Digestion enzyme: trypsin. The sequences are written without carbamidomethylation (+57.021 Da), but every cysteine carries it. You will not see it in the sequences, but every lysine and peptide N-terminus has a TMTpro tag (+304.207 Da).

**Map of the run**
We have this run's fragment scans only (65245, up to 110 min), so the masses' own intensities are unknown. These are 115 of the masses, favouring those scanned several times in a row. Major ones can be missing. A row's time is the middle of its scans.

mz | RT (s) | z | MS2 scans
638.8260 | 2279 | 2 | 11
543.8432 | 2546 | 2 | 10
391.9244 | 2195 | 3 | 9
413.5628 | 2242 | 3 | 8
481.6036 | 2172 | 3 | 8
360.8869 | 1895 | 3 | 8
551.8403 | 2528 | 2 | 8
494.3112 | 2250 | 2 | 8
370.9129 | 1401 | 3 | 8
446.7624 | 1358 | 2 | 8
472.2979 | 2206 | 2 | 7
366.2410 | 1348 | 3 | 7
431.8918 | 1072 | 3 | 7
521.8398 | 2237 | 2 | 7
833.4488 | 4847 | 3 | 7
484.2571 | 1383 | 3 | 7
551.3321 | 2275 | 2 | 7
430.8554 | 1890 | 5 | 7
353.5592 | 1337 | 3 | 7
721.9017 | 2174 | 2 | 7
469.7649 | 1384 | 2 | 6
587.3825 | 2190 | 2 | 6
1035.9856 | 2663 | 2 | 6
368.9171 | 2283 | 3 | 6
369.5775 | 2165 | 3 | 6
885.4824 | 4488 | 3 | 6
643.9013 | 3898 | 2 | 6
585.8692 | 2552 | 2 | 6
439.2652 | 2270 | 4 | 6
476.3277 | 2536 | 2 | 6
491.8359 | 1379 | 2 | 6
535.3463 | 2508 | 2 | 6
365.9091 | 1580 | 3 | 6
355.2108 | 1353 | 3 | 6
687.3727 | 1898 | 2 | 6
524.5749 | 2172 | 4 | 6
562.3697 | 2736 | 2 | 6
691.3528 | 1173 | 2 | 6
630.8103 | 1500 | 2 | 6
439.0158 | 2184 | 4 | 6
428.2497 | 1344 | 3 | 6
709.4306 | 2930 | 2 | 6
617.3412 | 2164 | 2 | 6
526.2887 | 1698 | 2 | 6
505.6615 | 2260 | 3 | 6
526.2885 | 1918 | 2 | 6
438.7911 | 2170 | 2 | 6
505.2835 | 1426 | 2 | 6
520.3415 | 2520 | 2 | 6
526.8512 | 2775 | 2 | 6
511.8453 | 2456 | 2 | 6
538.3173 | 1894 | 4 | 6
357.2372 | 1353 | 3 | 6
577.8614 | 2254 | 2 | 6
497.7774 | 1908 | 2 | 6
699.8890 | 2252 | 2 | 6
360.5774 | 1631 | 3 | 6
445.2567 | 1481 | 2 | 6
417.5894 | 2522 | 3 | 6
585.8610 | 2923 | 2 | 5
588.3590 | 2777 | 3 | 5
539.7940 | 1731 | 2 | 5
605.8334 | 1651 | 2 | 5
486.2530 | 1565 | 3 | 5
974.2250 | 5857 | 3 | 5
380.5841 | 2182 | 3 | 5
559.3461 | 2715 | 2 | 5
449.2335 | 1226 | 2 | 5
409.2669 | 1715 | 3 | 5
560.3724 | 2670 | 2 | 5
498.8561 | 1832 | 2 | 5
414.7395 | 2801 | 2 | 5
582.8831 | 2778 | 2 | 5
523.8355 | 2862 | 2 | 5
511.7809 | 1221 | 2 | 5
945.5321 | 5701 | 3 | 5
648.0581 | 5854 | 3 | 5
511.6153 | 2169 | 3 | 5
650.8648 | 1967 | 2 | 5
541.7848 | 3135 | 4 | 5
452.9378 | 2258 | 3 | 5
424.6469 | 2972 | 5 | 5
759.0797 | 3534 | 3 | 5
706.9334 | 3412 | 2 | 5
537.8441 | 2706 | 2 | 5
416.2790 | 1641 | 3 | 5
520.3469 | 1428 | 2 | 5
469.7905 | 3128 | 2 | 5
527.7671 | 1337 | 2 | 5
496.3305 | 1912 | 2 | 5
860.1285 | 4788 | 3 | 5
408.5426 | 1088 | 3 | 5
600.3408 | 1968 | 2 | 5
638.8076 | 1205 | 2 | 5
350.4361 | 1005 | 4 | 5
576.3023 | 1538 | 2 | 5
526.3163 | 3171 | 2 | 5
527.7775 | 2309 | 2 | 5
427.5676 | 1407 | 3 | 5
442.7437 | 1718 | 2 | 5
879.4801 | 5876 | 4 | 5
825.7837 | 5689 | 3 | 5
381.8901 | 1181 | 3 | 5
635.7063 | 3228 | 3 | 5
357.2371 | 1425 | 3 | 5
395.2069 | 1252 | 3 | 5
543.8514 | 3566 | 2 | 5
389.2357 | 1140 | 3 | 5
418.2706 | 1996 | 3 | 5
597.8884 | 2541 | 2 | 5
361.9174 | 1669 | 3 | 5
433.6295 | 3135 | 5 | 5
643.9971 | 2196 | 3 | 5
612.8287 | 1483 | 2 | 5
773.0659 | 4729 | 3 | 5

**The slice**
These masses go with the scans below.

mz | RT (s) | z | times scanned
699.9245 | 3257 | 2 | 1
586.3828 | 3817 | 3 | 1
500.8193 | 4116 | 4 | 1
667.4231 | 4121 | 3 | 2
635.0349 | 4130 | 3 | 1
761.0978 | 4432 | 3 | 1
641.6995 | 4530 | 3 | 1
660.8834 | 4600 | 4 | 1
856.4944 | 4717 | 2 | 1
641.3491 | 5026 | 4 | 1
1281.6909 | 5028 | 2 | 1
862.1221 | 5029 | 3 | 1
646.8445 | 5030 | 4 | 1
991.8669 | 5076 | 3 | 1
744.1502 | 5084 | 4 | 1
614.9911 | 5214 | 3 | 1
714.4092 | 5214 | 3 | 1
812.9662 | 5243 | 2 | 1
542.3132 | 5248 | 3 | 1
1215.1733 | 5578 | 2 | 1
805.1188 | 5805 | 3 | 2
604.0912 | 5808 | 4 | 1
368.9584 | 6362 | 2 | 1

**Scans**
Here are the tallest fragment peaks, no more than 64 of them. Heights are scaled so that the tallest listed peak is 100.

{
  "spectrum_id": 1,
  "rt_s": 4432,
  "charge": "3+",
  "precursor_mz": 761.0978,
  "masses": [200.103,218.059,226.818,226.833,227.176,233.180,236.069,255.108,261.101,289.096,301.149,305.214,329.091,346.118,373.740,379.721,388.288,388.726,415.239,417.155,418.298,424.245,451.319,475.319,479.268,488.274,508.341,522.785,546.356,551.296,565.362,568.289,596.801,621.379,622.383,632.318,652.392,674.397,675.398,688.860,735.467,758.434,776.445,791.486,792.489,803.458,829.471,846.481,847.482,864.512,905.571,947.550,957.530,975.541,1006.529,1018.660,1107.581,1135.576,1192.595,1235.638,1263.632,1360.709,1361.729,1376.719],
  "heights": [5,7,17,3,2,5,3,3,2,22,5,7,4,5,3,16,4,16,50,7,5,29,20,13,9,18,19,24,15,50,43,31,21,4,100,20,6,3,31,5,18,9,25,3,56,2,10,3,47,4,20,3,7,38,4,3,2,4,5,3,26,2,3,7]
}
Explained peaks: 451.319 = y1 +K; 508.341 = y2 +G; 565.362 = y3 +G; 622.383 = y4 +G; 735.467 = y5 +I; 792.489 = y6 +G; 905.571 = y7 +L; 1018.660 = y8 +I; 475.319 = b2 +GI; 546.356 = b3 +A; 675.398 = b4 +E; 776.445 = b5 +T; 847.482 = b6 +A; 975.541 = b7 +Q; 1135.576 = b8 +C; 1192.595 = b9 +G; 1263.632 = b10 +A; 1376.719 = b11 +I; 758.434 = b5-H2O; 829.471 = b6-H2O; 957.530 = b7-H2O; 947.550 = a7; 1107.581 = a8; 1235.638 = a10; 200.103 = int. AQ; 218.059 = int. CG; 227.176 = int. IL; 261.101 = int. QC-CO; 289.096 = int. QC; 301.149 = int. TAQ; 346.118 = int. QCG; 417.155 = int. AQCG; 305.214 = intact tag
Hits:
- GIAETAQCGAILGIGGGK (prob. 99%)

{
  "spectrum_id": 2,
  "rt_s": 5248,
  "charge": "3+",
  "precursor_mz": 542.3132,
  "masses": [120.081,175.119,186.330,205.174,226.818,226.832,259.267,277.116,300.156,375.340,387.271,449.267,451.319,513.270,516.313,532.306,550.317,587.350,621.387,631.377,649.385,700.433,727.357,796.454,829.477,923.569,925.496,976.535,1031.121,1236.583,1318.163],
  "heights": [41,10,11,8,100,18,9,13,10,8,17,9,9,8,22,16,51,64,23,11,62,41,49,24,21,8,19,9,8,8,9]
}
Explained peaks: 175.119 = y1 +R; 387.271 = y3 +VL; 516.313 = y4 +E; 587.350 = y5 +A; 700.433 = y6 +I; 829.477 = y7 +E; 976.535 = y8 +F; 550.317 = b3 +TGS; 649.385 = b4 +V; 796.454 = b5 +F; 925.496 = b6 +E; 532.306 = b3-H2O; 631.377 = b4-H2O; 621.387 = a4; 277.116 = int. FE; 300.156 = int. AEV; 120.081 = Imm-F
Hits:
- TGSVFEIAEVLR (prob. 99%)

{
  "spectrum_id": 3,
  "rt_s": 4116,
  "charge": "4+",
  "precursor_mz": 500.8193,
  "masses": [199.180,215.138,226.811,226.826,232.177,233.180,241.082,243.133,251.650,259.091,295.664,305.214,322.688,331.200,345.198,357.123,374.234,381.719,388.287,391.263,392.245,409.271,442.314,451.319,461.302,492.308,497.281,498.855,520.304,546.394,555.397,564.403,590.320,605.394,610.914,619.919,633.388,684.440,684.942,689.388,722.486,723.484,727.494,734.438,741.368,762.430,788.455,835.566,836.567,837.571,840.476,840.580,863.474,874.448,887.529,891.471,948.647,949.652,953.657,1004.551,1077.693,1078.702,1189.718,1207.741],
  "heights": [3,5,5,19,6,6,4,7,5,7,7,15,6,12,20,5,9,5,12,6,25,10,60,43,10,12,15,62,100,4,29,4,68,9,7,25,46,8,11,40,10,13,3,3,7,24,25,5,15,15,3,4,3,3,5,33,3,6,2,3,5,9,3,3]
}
Explained peaks: 451.319 = y1 +K; 442.314 = y2^2+ +K; 498.855 = y3^2+ +I; 555.397 = y4^2+ +I; 619.919 = y5^2+ +E; 684.440 = y6^2+ +E; 392.245 = b1 +S; 520.304 = b2 +Q; 633.388 = b3 +L; 762.430 = b4 +E; 891.471 = b5 +E; 1004.551 = b6 +I; 610.914 = y5-H2O^2+; 874.448 = b5-NH3; 492.308 = a2; 605.394 = a3; 734.438 = a4; 863.474 = a5; 215.138 = int. LE-CO; 241.082 = int. EE-H2O; 243.133 = int. LE; 259.091 = int. EE; 546.394 = int. IK; 305.214 = intact tag; 684.942 = y6^2+ M+1
Hits:
- SQLEEIIKK (prob. 99%)

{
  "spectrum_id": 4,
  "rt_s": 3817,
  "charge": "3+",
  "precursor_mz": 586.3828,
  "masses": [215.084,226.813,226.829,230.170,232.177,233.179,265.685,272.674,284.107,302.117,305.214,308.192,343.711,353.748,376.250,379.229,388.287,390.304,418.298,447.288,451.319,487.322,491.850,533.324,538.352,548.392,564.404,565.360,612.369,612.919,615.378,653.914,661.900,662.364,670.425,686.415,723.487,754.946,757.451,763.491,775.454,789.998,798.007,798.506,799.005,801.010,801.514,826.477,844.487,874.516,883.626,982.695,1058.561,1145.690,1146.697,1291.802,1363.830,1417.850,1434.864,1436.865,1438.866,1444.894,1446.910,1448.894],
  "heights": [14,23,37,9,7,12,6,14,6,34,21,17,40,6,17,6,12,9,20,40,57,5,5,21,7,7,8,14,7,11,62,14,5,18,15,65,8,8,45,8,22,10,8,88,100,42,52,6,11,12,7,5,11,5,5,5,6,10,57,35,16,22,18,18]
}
Explained peaks: 451.319 = y1 +K; 883.626 = y2 +K; 982.695 = y3 +V; 491.850 = y3^2+; 548.392 = y4^2+ +I; 612.919 = y5^2+ +E; 670.425 = y6^2+ +D; 447.288 = y6^3+; 418.298 = b1 +I; 533.324 = b2 +D; 662.364 = b3 +E; 775.454 = b4 +I; 874.516 = b5 +V; 653.914 = b6^2+ +K; 661.900 = y6-NH3^2+; 757.451 = b4-H2O; 390.304 = a1; 305.214 = intact tag
Hits:
- IDEIVKK (prob. 99%)

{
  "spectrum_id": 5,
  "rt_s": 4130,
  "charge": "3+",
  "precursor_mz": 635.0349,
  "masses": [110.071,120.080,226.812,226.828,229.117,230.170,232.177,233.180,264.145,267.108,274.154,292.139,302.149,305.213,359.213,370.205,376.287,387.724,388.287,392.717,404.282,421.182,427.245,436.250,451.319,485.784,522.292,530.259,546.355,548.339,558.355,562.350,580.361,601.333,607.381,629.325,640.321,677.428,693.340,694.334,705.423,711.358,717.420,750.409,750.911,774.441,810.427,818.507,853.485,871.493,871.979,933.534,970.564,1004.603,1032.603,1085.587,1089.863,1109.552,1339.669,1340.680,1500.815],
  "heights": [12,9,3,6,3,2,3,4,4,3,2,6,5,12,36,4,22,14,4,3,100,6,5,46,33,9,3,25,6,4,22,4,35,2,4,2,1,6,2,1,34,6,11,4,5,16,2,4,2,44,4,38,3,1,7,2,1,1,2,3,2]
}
Explained peaks: 451.319 = y1 +K; 580.361 = y2 +E; 717.420 = y3 +H; 359.213 = y3^2+; 774.441 = y4 +G; 387.724 = y4^2+; 871.493 = y5 +P; 436.250 = y5^2+; 970.564 = y6 +V; 485.784 = y6^2+; 1085.587 = y7 +D; 750.409 = y11^2+; 404.282 = b1 +V; 558.355 = b3 +PG; 705.423 = b4 +F; 818.507 = b5 +I; 933.534 = b6 +D; 1032.603 = b7 +V; 562.350 = y2-H2O; 853.485 = y5-H2O; 427.245 = y5-H2O^2+; 376.287 = a1; 677.428 = a4; 1004.603 = a7; 229.117 = int. ID; 267.108 = int. HE; 292.139 = int. PGH; 302.149 = int. PGF; 421.182 = int. PGHE; 530.259 = int. PGFID; 629.325 = int. PGFIDV; 110.071 = Imm-H; 120.080 = Imm-F; 305.213 = intact tag; 750.911 = y11^2+ M+1
Hits:
- VPGFIDVPGHEK (prob. 99%)

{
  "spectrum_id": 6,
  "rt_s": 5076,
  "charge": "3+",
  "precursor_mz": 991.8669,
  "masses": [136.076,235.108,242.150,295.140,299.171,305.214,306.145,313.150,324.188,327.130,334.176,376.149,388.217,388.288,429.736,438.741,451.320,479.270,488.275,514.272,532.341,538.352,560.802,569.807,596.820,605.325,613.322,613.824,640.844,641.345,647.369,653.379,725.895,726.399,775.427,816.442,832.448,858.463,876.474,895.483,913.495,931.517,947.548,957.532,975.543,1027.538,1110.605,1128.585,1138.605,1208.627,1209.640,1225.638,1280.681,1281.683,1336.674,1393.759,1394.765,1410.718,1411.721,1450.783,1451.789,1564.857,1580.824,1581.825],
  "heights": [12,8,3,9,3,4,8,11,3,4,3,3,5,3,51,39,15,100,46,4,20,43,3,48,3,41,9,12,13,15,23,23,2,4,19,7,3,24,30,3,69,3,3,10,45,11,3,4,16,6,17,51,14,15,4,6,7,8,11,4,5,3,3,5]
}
Explained peaks: 451.320 = y1 +K; 538.352 = y2 +S; 653.379 = y3 +D; 816.442 = y4 +Y; 913.495 = y5 +P; 1027.538 = y6 +N; 514.272 = y6^2+; 1128.585 = y7 +T; 1225.638 = y8 +P; 613.322 = y8^2+; 1410.718 = y10 +GQ; 1580.824 = y12 +GL; 532.341 = b3 +GAV; 647.369 = b4 +D; 775.427 = b5 +Q; 876.474 = b6 +T; 975.543 = b7 +V; 1138.605 = b8 +Y; 1209.640 = b9 +A; 1280.681 = b10 +A; 1393.759 = b11 +L; 1450.783 = b12 +G; 895.483 = y5-H2O; 1336.674 = y9-NH3; 858.463 = b6-H2O; 957.532 = b7-H2O; 947.548 = a7; 1110.605 = a8; 235.108 = int. YA; 242.150 = int. ALG; 295.140 = int. PTN-H2O; 299.171 = int. LGQ; 306.145 = int. YAA; 313.150 = int. PTN; 334.176 = int. VYA; 376.149 = int. PYD; 136.076 = Imm-Y; 305.214 = intact tag; 613.824 = y8^2+ M+1; 1281.683 = b10 M+1; 1394.765 = b11 M+1; 1411.721 = y10 M+1; 1451.789 = b12 M+1; 1581.825 = y12 M+1
Hits:
- GAVDQTVYAALGLGQPTNPYDSK (prob. 99%)

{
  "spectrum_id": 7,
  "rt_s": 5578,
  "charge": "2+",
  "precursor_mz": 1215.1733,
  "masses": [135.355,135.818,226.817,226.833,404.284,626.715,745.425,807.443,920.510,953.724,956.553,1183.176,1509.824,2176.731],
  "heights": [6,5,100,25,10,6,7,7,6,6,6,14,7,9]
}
Explained peaks: 956.553 = y8; 1509.824 = y13; 404.284 = b1 +V; 807.443 = b5; 920.510 = b6 +L; 1183.176 = p-CH4SO^2+
Hits:
- VM(ox)GQALPELVDQVVEVVQR (prob. 60%)

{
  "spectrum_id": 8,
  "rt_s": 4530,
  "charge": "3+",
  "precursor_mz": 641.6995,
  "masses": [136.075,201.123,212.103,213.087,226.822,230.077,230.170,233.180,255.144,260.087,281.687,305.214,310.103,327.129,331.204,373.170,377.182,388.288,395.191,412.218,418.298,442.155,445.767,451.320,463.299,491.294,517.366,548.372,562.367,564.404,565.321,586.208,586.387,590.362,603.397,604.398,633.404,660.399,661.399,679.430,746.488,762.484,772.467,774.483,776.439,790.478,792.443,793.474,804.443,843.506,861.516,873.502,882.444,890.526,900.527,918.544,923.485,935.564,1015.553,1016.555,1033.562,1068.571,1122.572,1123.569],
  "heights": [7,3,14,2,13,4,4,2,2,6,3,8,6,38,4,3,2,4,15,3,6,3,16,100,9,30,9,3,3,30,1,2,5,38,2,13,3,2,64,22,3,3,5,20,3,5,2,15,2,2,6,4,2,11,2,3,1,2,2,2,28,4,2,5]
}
Explained peaks: 451.320 = y1 +K; 564.404 = y2 +I; 679.430 = y3 +D; 793.474 = y4 +N; 890.526 = y5 +P; 445.767 = y5^2+; 491.294 = b1 +W; 590.362 = b2 +V; 661.399 = b3 +A; 774.483 = b4 +L; 861.516 = b5 +S; 918.544 = b6 +G; 1033.562 = b7 +D; 873.502 = y5-NH3; 843.506 = b5-H2O; 900.527 = b6-H2O; 1015.553 = b7-H2O; 463.299 = a1; 562.367 = a2; 633.404 = a3; 746.488 = a4; 201.123 = int. LS; 212.103 = int. PN; 213.087 = int. DP; 230.077 = int. ND; 260.087 = int. SGD; 327.129 = int. DPN; 373.170 = int. LSGD; 442.155 = int. DPND; 305.214 = intact tag; 1016.555 = b7-H2O M+1
Hits:
- WVALSGDPNDIK (prob. 99%)

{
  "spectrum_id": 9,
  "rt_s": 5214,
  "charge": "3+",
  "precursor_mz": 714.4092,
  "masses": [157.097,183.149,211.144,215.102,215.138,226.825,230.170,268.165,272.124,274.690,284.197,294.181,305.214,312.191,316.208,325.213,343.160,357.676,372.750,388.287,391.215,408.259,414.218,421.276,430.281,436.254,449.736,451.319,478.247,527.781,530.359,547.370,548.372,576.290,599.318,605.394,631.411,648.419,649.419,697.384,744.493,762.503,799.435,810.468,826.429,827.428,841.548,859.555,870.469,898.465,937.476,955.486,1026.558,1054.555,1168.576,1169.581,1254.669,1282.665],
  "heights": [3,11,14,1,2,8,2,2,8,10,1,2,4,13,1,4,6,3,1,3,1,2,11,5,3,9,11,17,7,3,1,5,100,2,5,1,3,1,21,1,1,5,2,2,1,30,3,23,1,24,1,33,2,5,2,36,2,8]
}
Explained peaks: 451.319 = y1 +K; 548.372 = y2 +P; 274.690 = y2^2+; 649.419 = y3 +T; 325.213 = y3^2+; 762.503 = y4 +L; 859.555 = y5 +P; 430.281 = y5^2+; 436.254 = b1 +M; 599.318 = b2 +Y; 827.428 = b4 +DL; 898.465 = b5 +A; 955.486 = b6 +G; 1054.555 = b7 +V; 1169.581 = b8 +D; 1282.665 = b9 +L; 530.359 = y2-H2O; 631.411 = y3-H2O; 316.208 = y3-H2O^2+; 744.493 = y4-H2O; 372.750 = y4-H2O^2+; 841.548 = y5-H2O; 421.276 = y5-H2O^2+; 937.476 = b6-H2O; 408.259 = a1; 799.435 = a4; 870.469 = a5; 1026.558 = a7; 1254.669 = a9; 157.097 = int. GV; 183.149 = int. LP-CO; 211.144 = int. LP; 215.102 = int. VD; 215.138 = int. LT; 272.124 = int. GVD; 294.181 = int. PLT-H2O; 312.191 = int. PLT; 343.160 = int. AGVD; 305.214 = intact tag
Hits:
- MYDLAGVDLPLTPK (prob. 99%)

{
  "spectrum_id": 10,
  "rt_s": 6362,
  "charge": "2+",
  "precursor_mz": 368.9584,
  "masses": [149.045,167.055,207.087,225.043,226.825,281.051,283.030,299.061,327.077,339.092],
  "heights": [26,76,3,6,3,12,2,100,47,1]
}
Explained peaks: no assignments
Hits: unidentified

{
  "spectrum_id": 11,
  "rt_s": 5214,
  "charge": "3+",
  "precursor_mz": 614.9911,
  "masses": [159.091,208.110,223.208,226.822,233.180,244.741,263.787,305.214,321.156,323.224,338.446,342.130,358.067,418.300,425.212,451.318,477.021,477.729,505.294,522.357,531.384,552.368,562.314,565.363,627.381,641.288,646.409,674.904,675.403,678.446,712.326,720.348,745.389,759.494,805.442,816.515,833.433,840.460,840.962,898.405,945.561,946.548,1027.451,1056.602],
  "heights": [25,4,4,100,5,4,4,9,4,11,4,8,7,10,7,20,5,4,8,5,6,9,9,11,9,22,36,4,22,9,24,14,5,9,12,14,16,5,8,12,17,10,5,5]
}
Explained peaks: 425.212 = y3 +SYR; 641.288 = y5 +SE; 712.326 = y6 +A; 898.405 = y7 +W; 1027.451 = y8 +E; 418.300 = b1 +L; 531.384 = b2 +I; 646.409 = b3 +D; 759.494 = b4 +L; 816.515 = b5 +G; 945.561 = b6 +E; 321.156 = y2-NH3; 159.091 = Imm-W; 305.214 = intact tag
Hits:
- LIDLGEWASESYR (prob. 99%)
Probable co-eluting peptide: AEGLITTNLPELLR/3 at m/z 615.37, with 505.294 = b2; 562.314 = b3; 627.381 = y5; 675.403 = b4; 1056.602 = y9

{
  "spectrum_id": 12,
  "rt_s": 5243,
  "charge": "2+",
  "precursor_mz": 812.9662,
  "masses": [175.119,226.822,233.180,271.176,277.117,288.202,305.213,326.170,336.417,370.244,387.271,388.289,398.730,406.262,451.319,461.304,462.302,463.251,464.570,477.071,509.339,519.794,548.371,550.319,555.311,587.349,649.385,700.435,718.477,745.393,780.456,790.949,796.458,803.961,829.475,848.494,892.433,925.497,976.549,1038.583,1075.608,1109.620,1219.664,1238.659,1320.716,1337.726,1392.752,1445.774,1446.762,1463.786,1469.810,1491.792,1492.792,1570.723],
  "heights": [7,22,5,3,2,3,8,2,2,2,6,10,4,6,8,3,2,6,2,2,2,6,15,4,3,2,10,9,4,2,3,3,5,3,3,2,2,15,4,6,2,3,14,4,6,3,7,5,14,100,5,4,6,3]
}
Same neutral mass as scan 2, at another charge and at about the same time. The peaks in common include that scan's b5, b6, y1, y3, y5, y6, y7 and y8.
Explained peaks: 175.119 = y1 +R; 288.202 = y2 +L; 387.271 = y3 +V; 587.349 = y5 +AE; 700.435 = y6 +I; 829.475 = y7 +E; 976.549 = y8 +F; 1075.608 = y9 +V; 1219.664 = y11 +GS; 406.262 = b1 +T; 550.319 = b3 +GS; 649.385 = b4 +V; 796.458 = b5 +F; 925.497 = b6 +E; 1038.583 = b7 +I; 1109.620 = b8 +A; 1238.659 = b9 +E; 1337.726 = b10 +V; 271.176 = y2-NH3; 370.244 = y3-NH3; 803.961 = p-H2O^2+; 305.213 = intact tag
Hits:
- TGSVFEIAEVLR (prob. 99%)

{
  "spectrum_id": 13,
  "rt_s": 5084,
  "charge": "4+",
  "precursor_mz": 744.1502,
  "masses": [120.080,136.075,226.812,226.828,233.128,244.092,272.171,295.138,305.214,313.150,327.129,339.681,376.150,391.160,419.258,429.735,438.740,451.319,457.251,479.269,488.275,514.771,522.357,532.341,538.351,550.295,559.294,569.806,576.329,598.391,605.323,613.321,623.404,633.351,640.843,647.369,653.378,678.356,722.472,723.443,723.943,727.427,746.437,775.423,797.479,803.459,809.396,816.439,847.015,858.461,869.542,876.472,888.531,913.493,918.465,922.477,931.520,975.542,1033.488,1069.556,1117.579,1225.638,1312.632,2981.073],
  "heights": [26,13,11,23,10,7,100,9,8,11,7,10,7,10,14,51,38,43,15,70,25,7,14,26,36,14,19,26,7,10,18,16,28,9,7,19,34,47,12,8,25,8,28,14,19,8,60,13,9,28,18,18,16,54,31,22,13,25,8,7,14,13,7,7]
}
The same neutral mass as scan 6, at another charge and at about the same time. Recurring here: scan 6's b7, y1, y2, y3, y4, y5, y8 and y8^2+.
Explained peaks: 451.319 = y1 +K; 538.351 = y2 +S; 653.378 = y3 +D; 816.439 = y4 +Y; 913.493 = y5 +P; 457.251 = y5^2+; 1225.638 = y8 +PTN; 613.321 = y8^2+; 532.341 = b3 +GAV; 647.369 = b4 +D; 775.423 = b5 +Q; 876.472 = b6 +T; 975.542 = b7 +V; 858.461 = b6-H2O; 295.138 = int. PTN-H2O; 313.150 = int. PTN; 376.150 = int. PYD; 136.075 = Imm-Y; 305.214 = intact tag
Hits:
- GAVDQTVYAALGLGQPTNPYDSK (prob. 99%)
Probable co-eluting peptide: NMQMIFQDPYASLDPR/3 at m/z 744.04, with 272.171 = y2; 550.295 = b2; 678.356 = b3; 809.396 = b4; 918.465 = y8; 922.477 = b5; 1033.488 = y9; 1312.632 = b8

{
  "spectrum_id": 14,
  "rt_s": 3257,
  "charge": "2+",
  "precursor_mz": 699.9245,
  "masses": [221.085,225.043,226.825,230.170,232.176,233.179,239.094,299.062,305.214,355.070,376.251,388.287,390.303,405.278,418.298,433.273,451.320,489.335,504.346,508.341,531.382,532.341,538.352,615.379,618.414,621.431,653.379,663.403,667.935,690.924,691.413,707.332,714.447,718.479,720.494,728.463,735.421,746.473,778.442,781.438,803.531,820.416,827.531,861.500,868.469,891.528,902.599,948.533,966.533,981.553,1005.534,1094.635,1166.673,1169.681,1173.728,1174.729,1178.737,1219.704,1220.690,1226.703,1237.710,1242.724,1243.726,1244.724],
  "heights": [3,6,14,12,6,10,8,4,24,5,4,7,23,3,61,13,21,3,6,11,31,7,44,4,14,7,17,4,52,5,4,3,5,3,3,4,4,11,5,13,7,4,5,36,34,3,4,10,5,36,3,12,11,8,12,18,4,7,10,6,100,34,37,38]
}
Explained peaks: 451.320 = y1 +K; 538.352 = y2 +S; 653.379 = y3 +D; 781.438 = y4 +Q; 868.469 = y5 +S; 981.553 = y6 +L; 418.298 = b1 +I; 531.382 = b2 +L; 618.414 = b3 +S; 746.473 = b4 +Q; 861.500 = b5 +D; 948.533 = b6 +S; 728.463 = b4-H2O; 390.303 = a1; 718.479 = a4; 690.924 = p-H2O^2+; 691.413 = p-NH3^2+; 305.214 = intact tag
Hits:
- ILSQDSK (prob. 99%)

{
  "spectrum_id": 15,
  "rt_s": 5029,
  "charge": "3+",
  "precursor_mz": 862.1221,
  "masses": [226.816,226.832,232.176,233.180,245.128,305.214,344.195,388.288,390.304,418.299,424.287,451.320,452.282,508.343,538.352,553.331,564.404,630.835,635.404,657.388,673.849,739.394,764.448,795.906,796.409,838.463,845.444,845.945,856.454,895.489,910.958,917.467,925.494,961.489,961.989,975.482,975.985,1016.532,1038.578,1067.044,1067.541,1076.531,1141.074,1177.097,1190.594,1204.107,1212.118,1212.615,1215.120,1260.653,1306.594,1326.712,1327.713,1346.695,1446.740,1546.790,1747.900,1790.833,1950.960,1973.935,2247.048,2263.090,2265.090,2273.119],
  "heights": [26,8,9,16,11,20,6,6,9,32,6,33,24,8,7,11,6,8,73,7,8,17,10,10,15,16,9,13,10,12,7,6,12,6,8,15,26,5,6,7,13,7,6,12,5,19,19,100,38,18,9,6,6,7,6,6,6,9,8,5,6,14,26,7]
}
Explained peaks: 451.320 = y1 +K; 538.352 = y2 +S; 635.404 = y3 +P; 917.467 = y5 +ME(na); 1016.532 = y6 +V; 1260.653 = y8 +PF; 630.835 = y8^2+; 1546.790 = y11 +TGQ; 1067.044 = y17^2+; 452.282 = b1 +F; 553.331 = b2 +T; 739.394 = b4 +GE; 838.463 = b5 +V; 925.494 = b6 +S; 1038.578 = b7 +L; 424.287 = a1; 856.454 = p-NH3^3+; 344.195 = int. PFV; 305.214 = intact tag; 1067.541 = y17^2+ M+1
Hits:
- FTGEVSLTGQPFVMEPSK with a sodium ion in place of a proton (+21.982 Da) (unlocalised) (prob. 90%)

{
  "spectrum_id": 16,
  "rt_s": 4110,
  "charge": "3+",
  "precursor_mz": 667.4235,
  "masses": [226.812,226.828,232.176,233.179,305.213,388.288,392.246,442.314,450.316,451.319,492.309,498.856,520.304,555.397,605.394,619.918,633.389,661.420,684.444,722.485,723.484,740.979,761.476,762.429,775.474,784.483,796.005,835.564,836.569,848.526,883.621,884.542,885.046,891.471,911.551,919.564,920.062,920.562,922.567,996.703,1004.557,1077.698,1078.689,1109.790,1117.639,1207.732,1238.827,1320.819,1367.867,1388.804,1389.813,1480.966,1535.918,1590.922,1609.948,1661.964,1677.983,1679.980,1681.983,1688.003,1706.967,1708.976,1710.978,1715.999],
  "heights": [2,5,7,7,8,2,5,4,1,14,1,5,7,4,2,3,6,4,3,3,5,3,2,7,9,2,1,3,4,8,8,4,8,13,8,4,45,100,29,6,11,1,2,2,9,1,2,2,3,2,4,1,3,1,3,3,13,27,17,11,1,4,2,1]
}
The same neutral mass as scan 3, in a different charge state and at about the same time. The peaks in common include scan 3's b5, b6, y1, y2^2+, y3^2+, y4^2+, y5^2+ and y6^2+.
Explained peaks: 451.319 = y1 +K; 883.621 = y2 +K; 442.314 = y2^2+; 996.703 = y3 +I; 498.856 = y3^2+; 1109.790 = y4 +I; 555.397 = y4^2+; 1238.827 = y5 +E; 619.918 = y5^2+; 1367.867 = y6 +E; 684.444 = y6^2+; 1480.966 = y7 +L; 740.979 = y7^2+; 392.246 = b1 +S; 520.304 = b2 +Q; 633.389 = b3 +L; 762.429 = b4 +E; 891.471 = b5 +E; 1004.557 = b6 +I; 1117.639 = b7 +I; 775.474 = b8^2+ +K; 796.005 = y8-H2O^2+; 492.309 = a2; 605.394 = a3; 661.420 = p-H2O^3+; 305.213 = intact tag
Hits:
- SQLEEIIKK (prob. 99%)

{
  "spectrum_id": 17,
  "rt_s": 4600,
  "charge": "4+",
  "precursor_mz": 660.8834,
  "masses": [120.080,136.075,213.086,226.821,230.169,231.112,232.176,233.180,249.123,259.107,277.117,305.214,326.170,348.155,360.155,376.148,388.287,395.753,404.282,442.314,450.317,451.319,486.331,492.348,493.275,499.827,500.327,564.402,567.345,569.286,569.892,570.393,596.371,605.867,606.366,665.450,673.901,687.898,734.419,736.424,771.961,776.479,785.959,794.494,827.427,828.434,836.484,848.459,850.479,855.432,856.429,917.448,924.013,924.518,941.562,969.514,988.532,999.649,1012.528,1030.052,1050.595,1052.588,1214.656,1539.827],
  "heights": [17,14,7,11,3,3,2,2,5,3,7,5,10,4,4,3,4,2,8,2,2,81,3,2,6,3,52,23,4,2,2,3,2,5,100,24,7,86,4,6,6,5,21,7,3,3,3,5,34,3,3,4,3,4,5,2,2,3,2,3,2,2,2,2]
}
Explained peaks: 451.319 = y1 +K; 564.402 = y2 +I; 665.450 = y3 +T; 794.494 = y4 +E; 941.562 = y5 +F; 404.282 = b1 +V; 567.345 = b2 +Y; 999.649 = b3 +K; 500.327 = b3^2+; 606.366 = b5^2+ +PD; 687.898 = b6^2+ +Y; 736.424 = b7^2+ +P; 785.959 = b8^2+ +V; 850.479 = b9^2+ +E; 924.013 = b10^2+ +F; 988.532 = b11^2+ +E; 776.479 = y4-H2O; 1052.588 = y6-H2O; 1030.052 = b12-H2O^2+; 213.086 = int. PD; 249.123 = int. EF-CO; 259.107 = int. EF-H2O; 277.117 = int. EF; 326.170 = int. PVE; 376.148 = int. PDY; 596.371 = int. YK; 120.080 = Imm-F; 136.075 = Imm-Y; 305.214 = intact tag; 924.518 = b10^2+ M+1
Hits:
- VYKPDYPVEFETIK (prob. 99%)

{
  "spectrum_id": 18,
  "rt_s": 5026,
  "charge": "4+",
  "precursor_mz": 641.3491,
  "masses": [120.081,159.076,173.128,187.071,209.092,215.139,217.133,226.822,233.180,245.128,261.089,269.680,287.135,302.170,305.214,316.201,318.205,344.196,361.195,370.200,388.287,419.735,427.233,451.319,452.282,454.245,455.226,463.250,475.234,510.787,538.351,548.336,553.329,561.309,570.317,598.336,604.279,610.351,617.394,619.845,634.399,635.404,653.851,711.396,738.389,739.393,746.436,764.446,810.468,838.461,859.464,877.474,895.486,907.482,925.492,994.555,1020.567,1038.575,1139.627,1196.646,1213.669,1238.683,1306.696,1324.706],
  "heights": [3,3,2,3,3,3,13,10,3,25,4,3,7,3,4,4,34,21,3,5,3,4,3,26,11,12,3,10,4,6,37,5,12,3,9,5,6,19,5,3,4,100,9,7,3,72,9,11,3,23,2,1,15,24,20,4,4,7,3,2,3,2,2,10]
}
Relative to scan 15, this peptide measures about 21.98 Da lighter. Recurring here: scan 15's b2, b4, b5, b6, b7, y1, y2 and y3. Shifted by that mass, divided by the ion's charge: scan 15's y5 to 895.486, y6 to 994.555, y8 to 1238.683, y8^2+ to 619.845.
Explained peaks: 451.319 = y1 +K; 538.351 = y2 +S; 269.680 = y2^2+; 635.404 = y3 +P; 318.205 = y3^2+; 764.446 = y4 +E; 895.486 = y5 +M; 994.555 = y6 +V; 1238.683 = y8 +PF; 619.845 = y8^2+; 452.282 = b1 +F; 553.329 = b2 +T; 610.351 = b3 +G; 739.393 = b4 +E; 838.461 = b5 +V; 925.492 = b6 +S; 1038.575 = b7 +L; 1139.627 = b8 +T; 1196.646 = b9 +G; 1324.706 = b10 +Q; 617.394 = y3-H2O; 746.436 = y4-H2O; 877.474 = y5-H2O; 907.482 = b6-H2O; 1020.567 = b7-H2O; 1306.696 = b10-H2O; 711.396 = a4; 810.468 = a5; 159.076 = int. TG; 187.071 = int. GE; 215.139 = int. LT; 217.133 = int. PF-CO; 245.128 = int. PF; 261.089 = int. ME; 287.135 = int. TGQ; 302.170 = int. SLT; 344.196 = int. PFV; 475.234 = int. PFVM; 604.279 = int. PFVME; 120.081 = Imm-F; 305.214 = intact tag
Hits:
- FTGEVSLTGQPFVMEPSK (prob. 99%)

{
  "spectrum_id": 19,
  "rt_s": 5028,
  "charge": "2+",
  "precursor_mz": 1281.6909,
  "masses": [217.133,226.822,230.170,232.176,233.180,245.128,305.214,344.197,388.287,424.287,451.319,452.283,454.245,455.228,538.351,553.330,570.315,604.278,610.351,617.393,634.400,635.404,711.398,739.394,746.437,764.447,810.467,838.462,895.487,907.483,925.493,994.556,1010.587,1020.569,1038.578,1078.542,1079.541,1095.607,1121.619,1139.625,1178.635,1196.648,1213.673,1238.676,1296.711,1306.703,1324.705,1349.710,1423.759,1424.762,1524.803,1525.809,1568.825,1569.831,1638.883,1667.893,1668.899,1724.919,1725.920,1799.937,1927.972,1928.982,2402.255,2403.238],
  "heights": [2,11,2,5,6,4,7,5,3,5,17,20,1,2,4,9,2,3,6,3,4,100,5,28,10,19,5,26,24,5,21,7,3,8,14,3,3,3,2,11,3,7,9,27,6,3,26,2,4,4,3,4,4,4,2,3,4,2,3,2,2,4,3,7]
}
Same neutral mass as scan 18, at another charge and at about the same time. Recurring here: scan 18's b10, y1, y2, y3, y4, y5, y6 and y8.
Explained peaks: 451.319 = y1 +K; 538.351 = y2 +S; 635.404 = y3 +P; 764.447 = y4 +E; 895.487 = y5 +M; 994.556 = y6 +V; 1238.676 = y8 +PF; 1423.759 = y10 +GQ; 1524.803 = y11 +T; 1724.919 = y13 +SL; 452.283 = b1 +F; 553.330 = b2 +T; 610.351 = b3 +G; 739.394 = b4 +E; 838.462 = b5 +V; 925.493 = b6 +S; 1038.578 = b7 +L; 1139.625 = b8 +T; 1196.648 = b9 +G; 1324.705 = b10 +Q; 1568.825 = b12 +PF; 1667.893 = b13 +V; 1927.972 = b15 +ME; 617.393 = y3-H2O; 746.437 = y4-H2O; 1349.710 = y9-NH3; 907.483 = b6-H2O; 1020.569 = b7-H2O; 1121.619 = b8-H2O; 1178.635 = b9-H2O; 1306.703 = b10-H2O; 424.287 = a1; 711.398 = a4; 810.467 = a5; 1010.587 = a7; 1296.711 = a10; 217.133 = int. PF-CO; 245.128 = int. PF; 344.197 = int. PFV; 604.278 = int. PFVME; 305.214 = intact tag; 1424.762 = y10 M+1; 1525.809 = y11 M+1; 1569.831 = b12 M+1; 1668.899 = b13 M+1; 1725.920 = y13 M+1
Hits:
- FTGEVSLTGQPFVMEPSK (prob. 99%)

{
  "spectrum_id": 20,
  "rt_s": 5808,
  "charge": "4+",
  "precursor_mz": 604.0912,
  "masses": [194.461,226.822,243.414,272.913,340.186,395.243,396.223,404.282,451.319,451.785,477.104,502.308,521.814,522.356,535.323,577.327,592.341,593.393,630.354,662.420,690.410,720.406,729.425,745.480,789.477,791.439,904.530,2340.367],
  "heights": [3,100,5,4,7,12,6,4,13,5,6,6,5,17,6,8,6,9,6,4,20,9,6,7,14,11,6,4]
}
Explained peaks: 630.354 = y5; 729.425 = y6 +V; 404.282 = b1 +V; 535.323 = b2 +M; 592.341 = b3 +G; 720.406 = b4 +Q; 791.439 = b5 +A; 904.530 = b6 +L
Hits:
- VMGQALPELVDQVVEVVQR (prob. 90%)
Probable co-eluting peptide: SAGGIVLTGSAAAK/3 at m/z 604.37, with 451.319 = y1; 522.356 = y2; 577.327 = b4; 593.393 = y3; 690.410 = b5; 789.477 = b6

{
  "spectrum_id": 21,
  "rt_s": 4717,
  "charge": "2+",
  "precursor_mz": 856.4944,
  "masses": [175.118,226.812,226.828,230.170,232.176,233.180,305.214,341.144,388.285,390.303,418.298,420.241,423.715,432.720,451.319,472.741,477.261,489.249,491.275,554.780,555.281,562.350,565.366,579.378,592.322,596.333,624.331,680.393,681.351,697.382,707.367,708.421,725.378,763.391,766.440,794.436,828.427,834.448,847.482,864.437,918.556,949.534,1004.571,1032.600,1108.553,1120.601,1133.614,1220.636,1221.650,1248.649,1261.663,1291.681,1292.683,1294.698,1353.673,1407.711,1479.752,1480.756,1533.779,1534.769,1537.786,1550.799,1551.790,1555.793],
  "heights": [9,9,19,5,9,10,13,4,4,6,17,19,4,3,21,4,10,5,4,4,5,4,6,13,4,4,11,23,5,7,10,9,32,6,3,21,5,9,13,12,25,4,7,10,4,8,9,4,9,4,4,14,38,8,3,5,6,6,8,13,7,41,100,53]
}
Explained peaks: 451.319 = y1 +K; 579.378 = y2 +Q; 708.421 = y3 +E; 918.556 = y5 +PL; 1032.600 = y6 +N; 1294.698 = y8 +FD; 418.298 = b1 +L; 565.366 = b2 +F; 680.393 = b3 +D; 794.436 = b4 +N; 1004.571 = b6 +PL; 1133.614 = b7 +E; 1261.663 = b8 +Q; 562.350 = y2-NH3; 390.303 = a1; 766.440 = a4; 305.214 = intact tag
Hits:
- LFDNPLEQK (prob. 99%)
Probable co-eluting peptide: DATGNTPFMLIAR/2 at m/z 855.96, with 175.118 = y1; 491.275 = b2; 592.322 = b3; 763.391 = b5; 847.482 = y7; 864.437 = b6; 1108.553 = b8; 1220.636 = y11; 1291.681 = y12

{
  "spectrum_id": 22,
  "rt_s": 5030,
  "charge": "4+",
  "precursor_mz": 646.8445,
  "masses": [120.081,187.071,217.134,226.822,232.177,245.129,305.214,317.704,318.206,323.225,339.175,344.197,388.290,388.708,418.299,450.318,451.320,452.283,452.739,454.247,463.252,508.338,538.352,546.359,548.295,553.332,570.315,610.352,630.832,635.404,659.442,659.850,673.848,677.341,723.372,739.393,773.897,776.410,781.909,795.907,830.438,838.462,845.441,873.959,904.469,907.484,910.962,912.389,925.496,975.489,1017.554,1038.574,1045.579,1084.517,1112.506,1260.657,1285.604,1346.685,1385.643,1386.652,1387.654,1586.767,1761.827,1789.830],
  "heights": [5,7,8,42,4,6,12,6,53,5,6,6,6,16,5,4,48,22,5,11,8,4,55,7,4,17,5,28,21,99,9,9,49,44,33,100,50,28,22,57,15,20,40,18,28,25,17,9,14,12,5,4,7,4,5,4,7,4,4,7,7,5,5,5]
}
Same neutral mass as scan 15, in a different charge state and at about the same time. The peaks in common include that scan's b5, b6, b7, y1, y2, y3, y8 and y8^2+.
Explained peaks: 451.320 = y1 +K; 538.352 = y2 +S; 635.404 = y3 +P; 318.206 = y3^2+; 1260.657 = y8; 630.832 = y8^2+; 723.372 = y10^2+ +GQ; 773.897 = y11^2+ +T; 830.438 = y12^2+ +L; 873.959 = y13^2+ +S; 452.283 = b1 +F; 553.332 = b2 +T; 610.352 = b3 +G; 739.393 = b4 +E; 838.462 = b5 +V; 925.496 = b6 +S; 1038.574 = b7 +L; 907.484 = b6-H2O; 187.071 = int. GE; 217.134 = int. PF-CO; 245.129 = int. PF; 344.197 = int. PFV; 120.081 = Imm-F; 305.214 = intact tag
Hits:
- FTGEVSLTGQPFVMEPSK and a sodium ion in place of a proton (+21.982 Da), position not fixed by the fragments (prob. 90%)

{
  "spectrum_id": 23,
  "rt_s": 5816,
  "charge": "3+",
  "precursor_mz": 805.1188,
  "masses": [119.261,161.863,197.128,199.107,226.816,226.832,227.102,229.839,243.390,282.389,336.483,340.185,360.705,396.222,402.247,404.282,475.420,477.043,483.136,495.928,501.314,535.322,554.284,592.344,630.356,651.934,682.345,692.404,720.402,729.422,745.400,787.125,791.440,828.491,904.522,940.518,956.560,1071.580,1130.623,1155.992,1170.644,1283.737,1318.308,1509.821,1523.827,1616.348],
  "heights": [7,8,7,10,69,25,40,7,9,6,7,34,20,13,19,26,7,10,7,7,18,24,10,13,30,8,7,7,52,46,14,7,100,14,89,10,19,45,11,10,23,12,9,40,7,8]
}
Same neutral mass as scan 20, in a different charge state and at about the same time. The peaks in common include scan 20's b1, b2, b3, b4, b5, b6, y5 and y6.
Explained peaks: 402.247 = y3 +VQR; 501.314 = y4 +V; 630.356 = y5 +E; 729.422 = y6 +V; 828.491 = y7 +V; 956.560 = y8 +Q; 1071.580 = y9 +D; 1170.644 = y10 +V; 1283.737 = y11 +L; 1509.821 = y13 +PE; 404.282 = b1 +V; 535.322 = b2 +M; 592.344 = b3 +G; 720.402 = b4 +Q; 791.440 = b5 +A; 904.522 = b6 +L; 1130.623 = b8 +PE; 692.404 = a4; 199.107 = int. PE-CO; 227.102 = int. PE; 340.185 = int. LPE; 554.284 = int. PELVD
Hits:
- VMGQALPELVDQVVEVVQR (prob. 99%)

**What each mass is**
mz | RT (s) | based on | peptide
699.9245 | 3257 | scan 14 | ILSQDSK
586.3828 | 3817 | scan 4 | IDEIVKK
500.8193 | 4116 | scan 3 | SQLEEIIKK
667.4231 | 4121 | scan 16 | SQLEEIIKK
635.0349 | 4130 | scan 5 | VPGFIDVPGHEK
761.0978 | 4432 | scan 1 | GIAETAQCGAILGIGGGK
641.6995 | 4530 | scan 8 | WVALSGDPNDIK
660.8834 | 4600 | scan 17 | VYKPDYPVEFETIK
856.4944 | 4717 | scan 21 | LFDNPLEQK
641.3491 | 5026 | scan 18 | FTGEVSLTGQPFVMEPSK
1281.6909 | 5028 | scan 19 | FTGEVSLTGQPFVMEPSK
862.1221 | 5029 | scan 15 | FTGEVSLTGQPFVMEPSK with a sodium ion in place of a proton (+21.982 Da) (unlocalised)
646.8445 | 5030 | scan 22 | FTGEVSLTGQPFVMEPSK + a sodium ion in place of a proton (+21.982 Da) (site open)
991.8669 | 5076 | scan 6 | GAVDQTVYAALGLGQPTNPYDSK
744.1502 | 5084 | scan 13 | GAVDQTVYAALGLGQPTNPYDSK
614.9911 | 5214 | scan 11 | LIDLGEWASESYR
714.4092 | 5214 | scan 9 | MYDLAGVDLPLTPK
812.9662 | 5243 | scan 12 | TGSVFEIAEVLR
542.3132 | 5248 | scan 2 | TGSVFEIAEVLR
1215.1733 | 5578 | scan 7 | VM(ox)GQALPELVDQVVEVVQR (uncertain)
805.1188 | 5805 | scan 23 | VMGQALPELVDQVVEVVQR
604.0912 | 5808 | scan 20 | VMGQALPELVDQVVEVVQR
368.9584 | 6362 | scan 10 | not assigned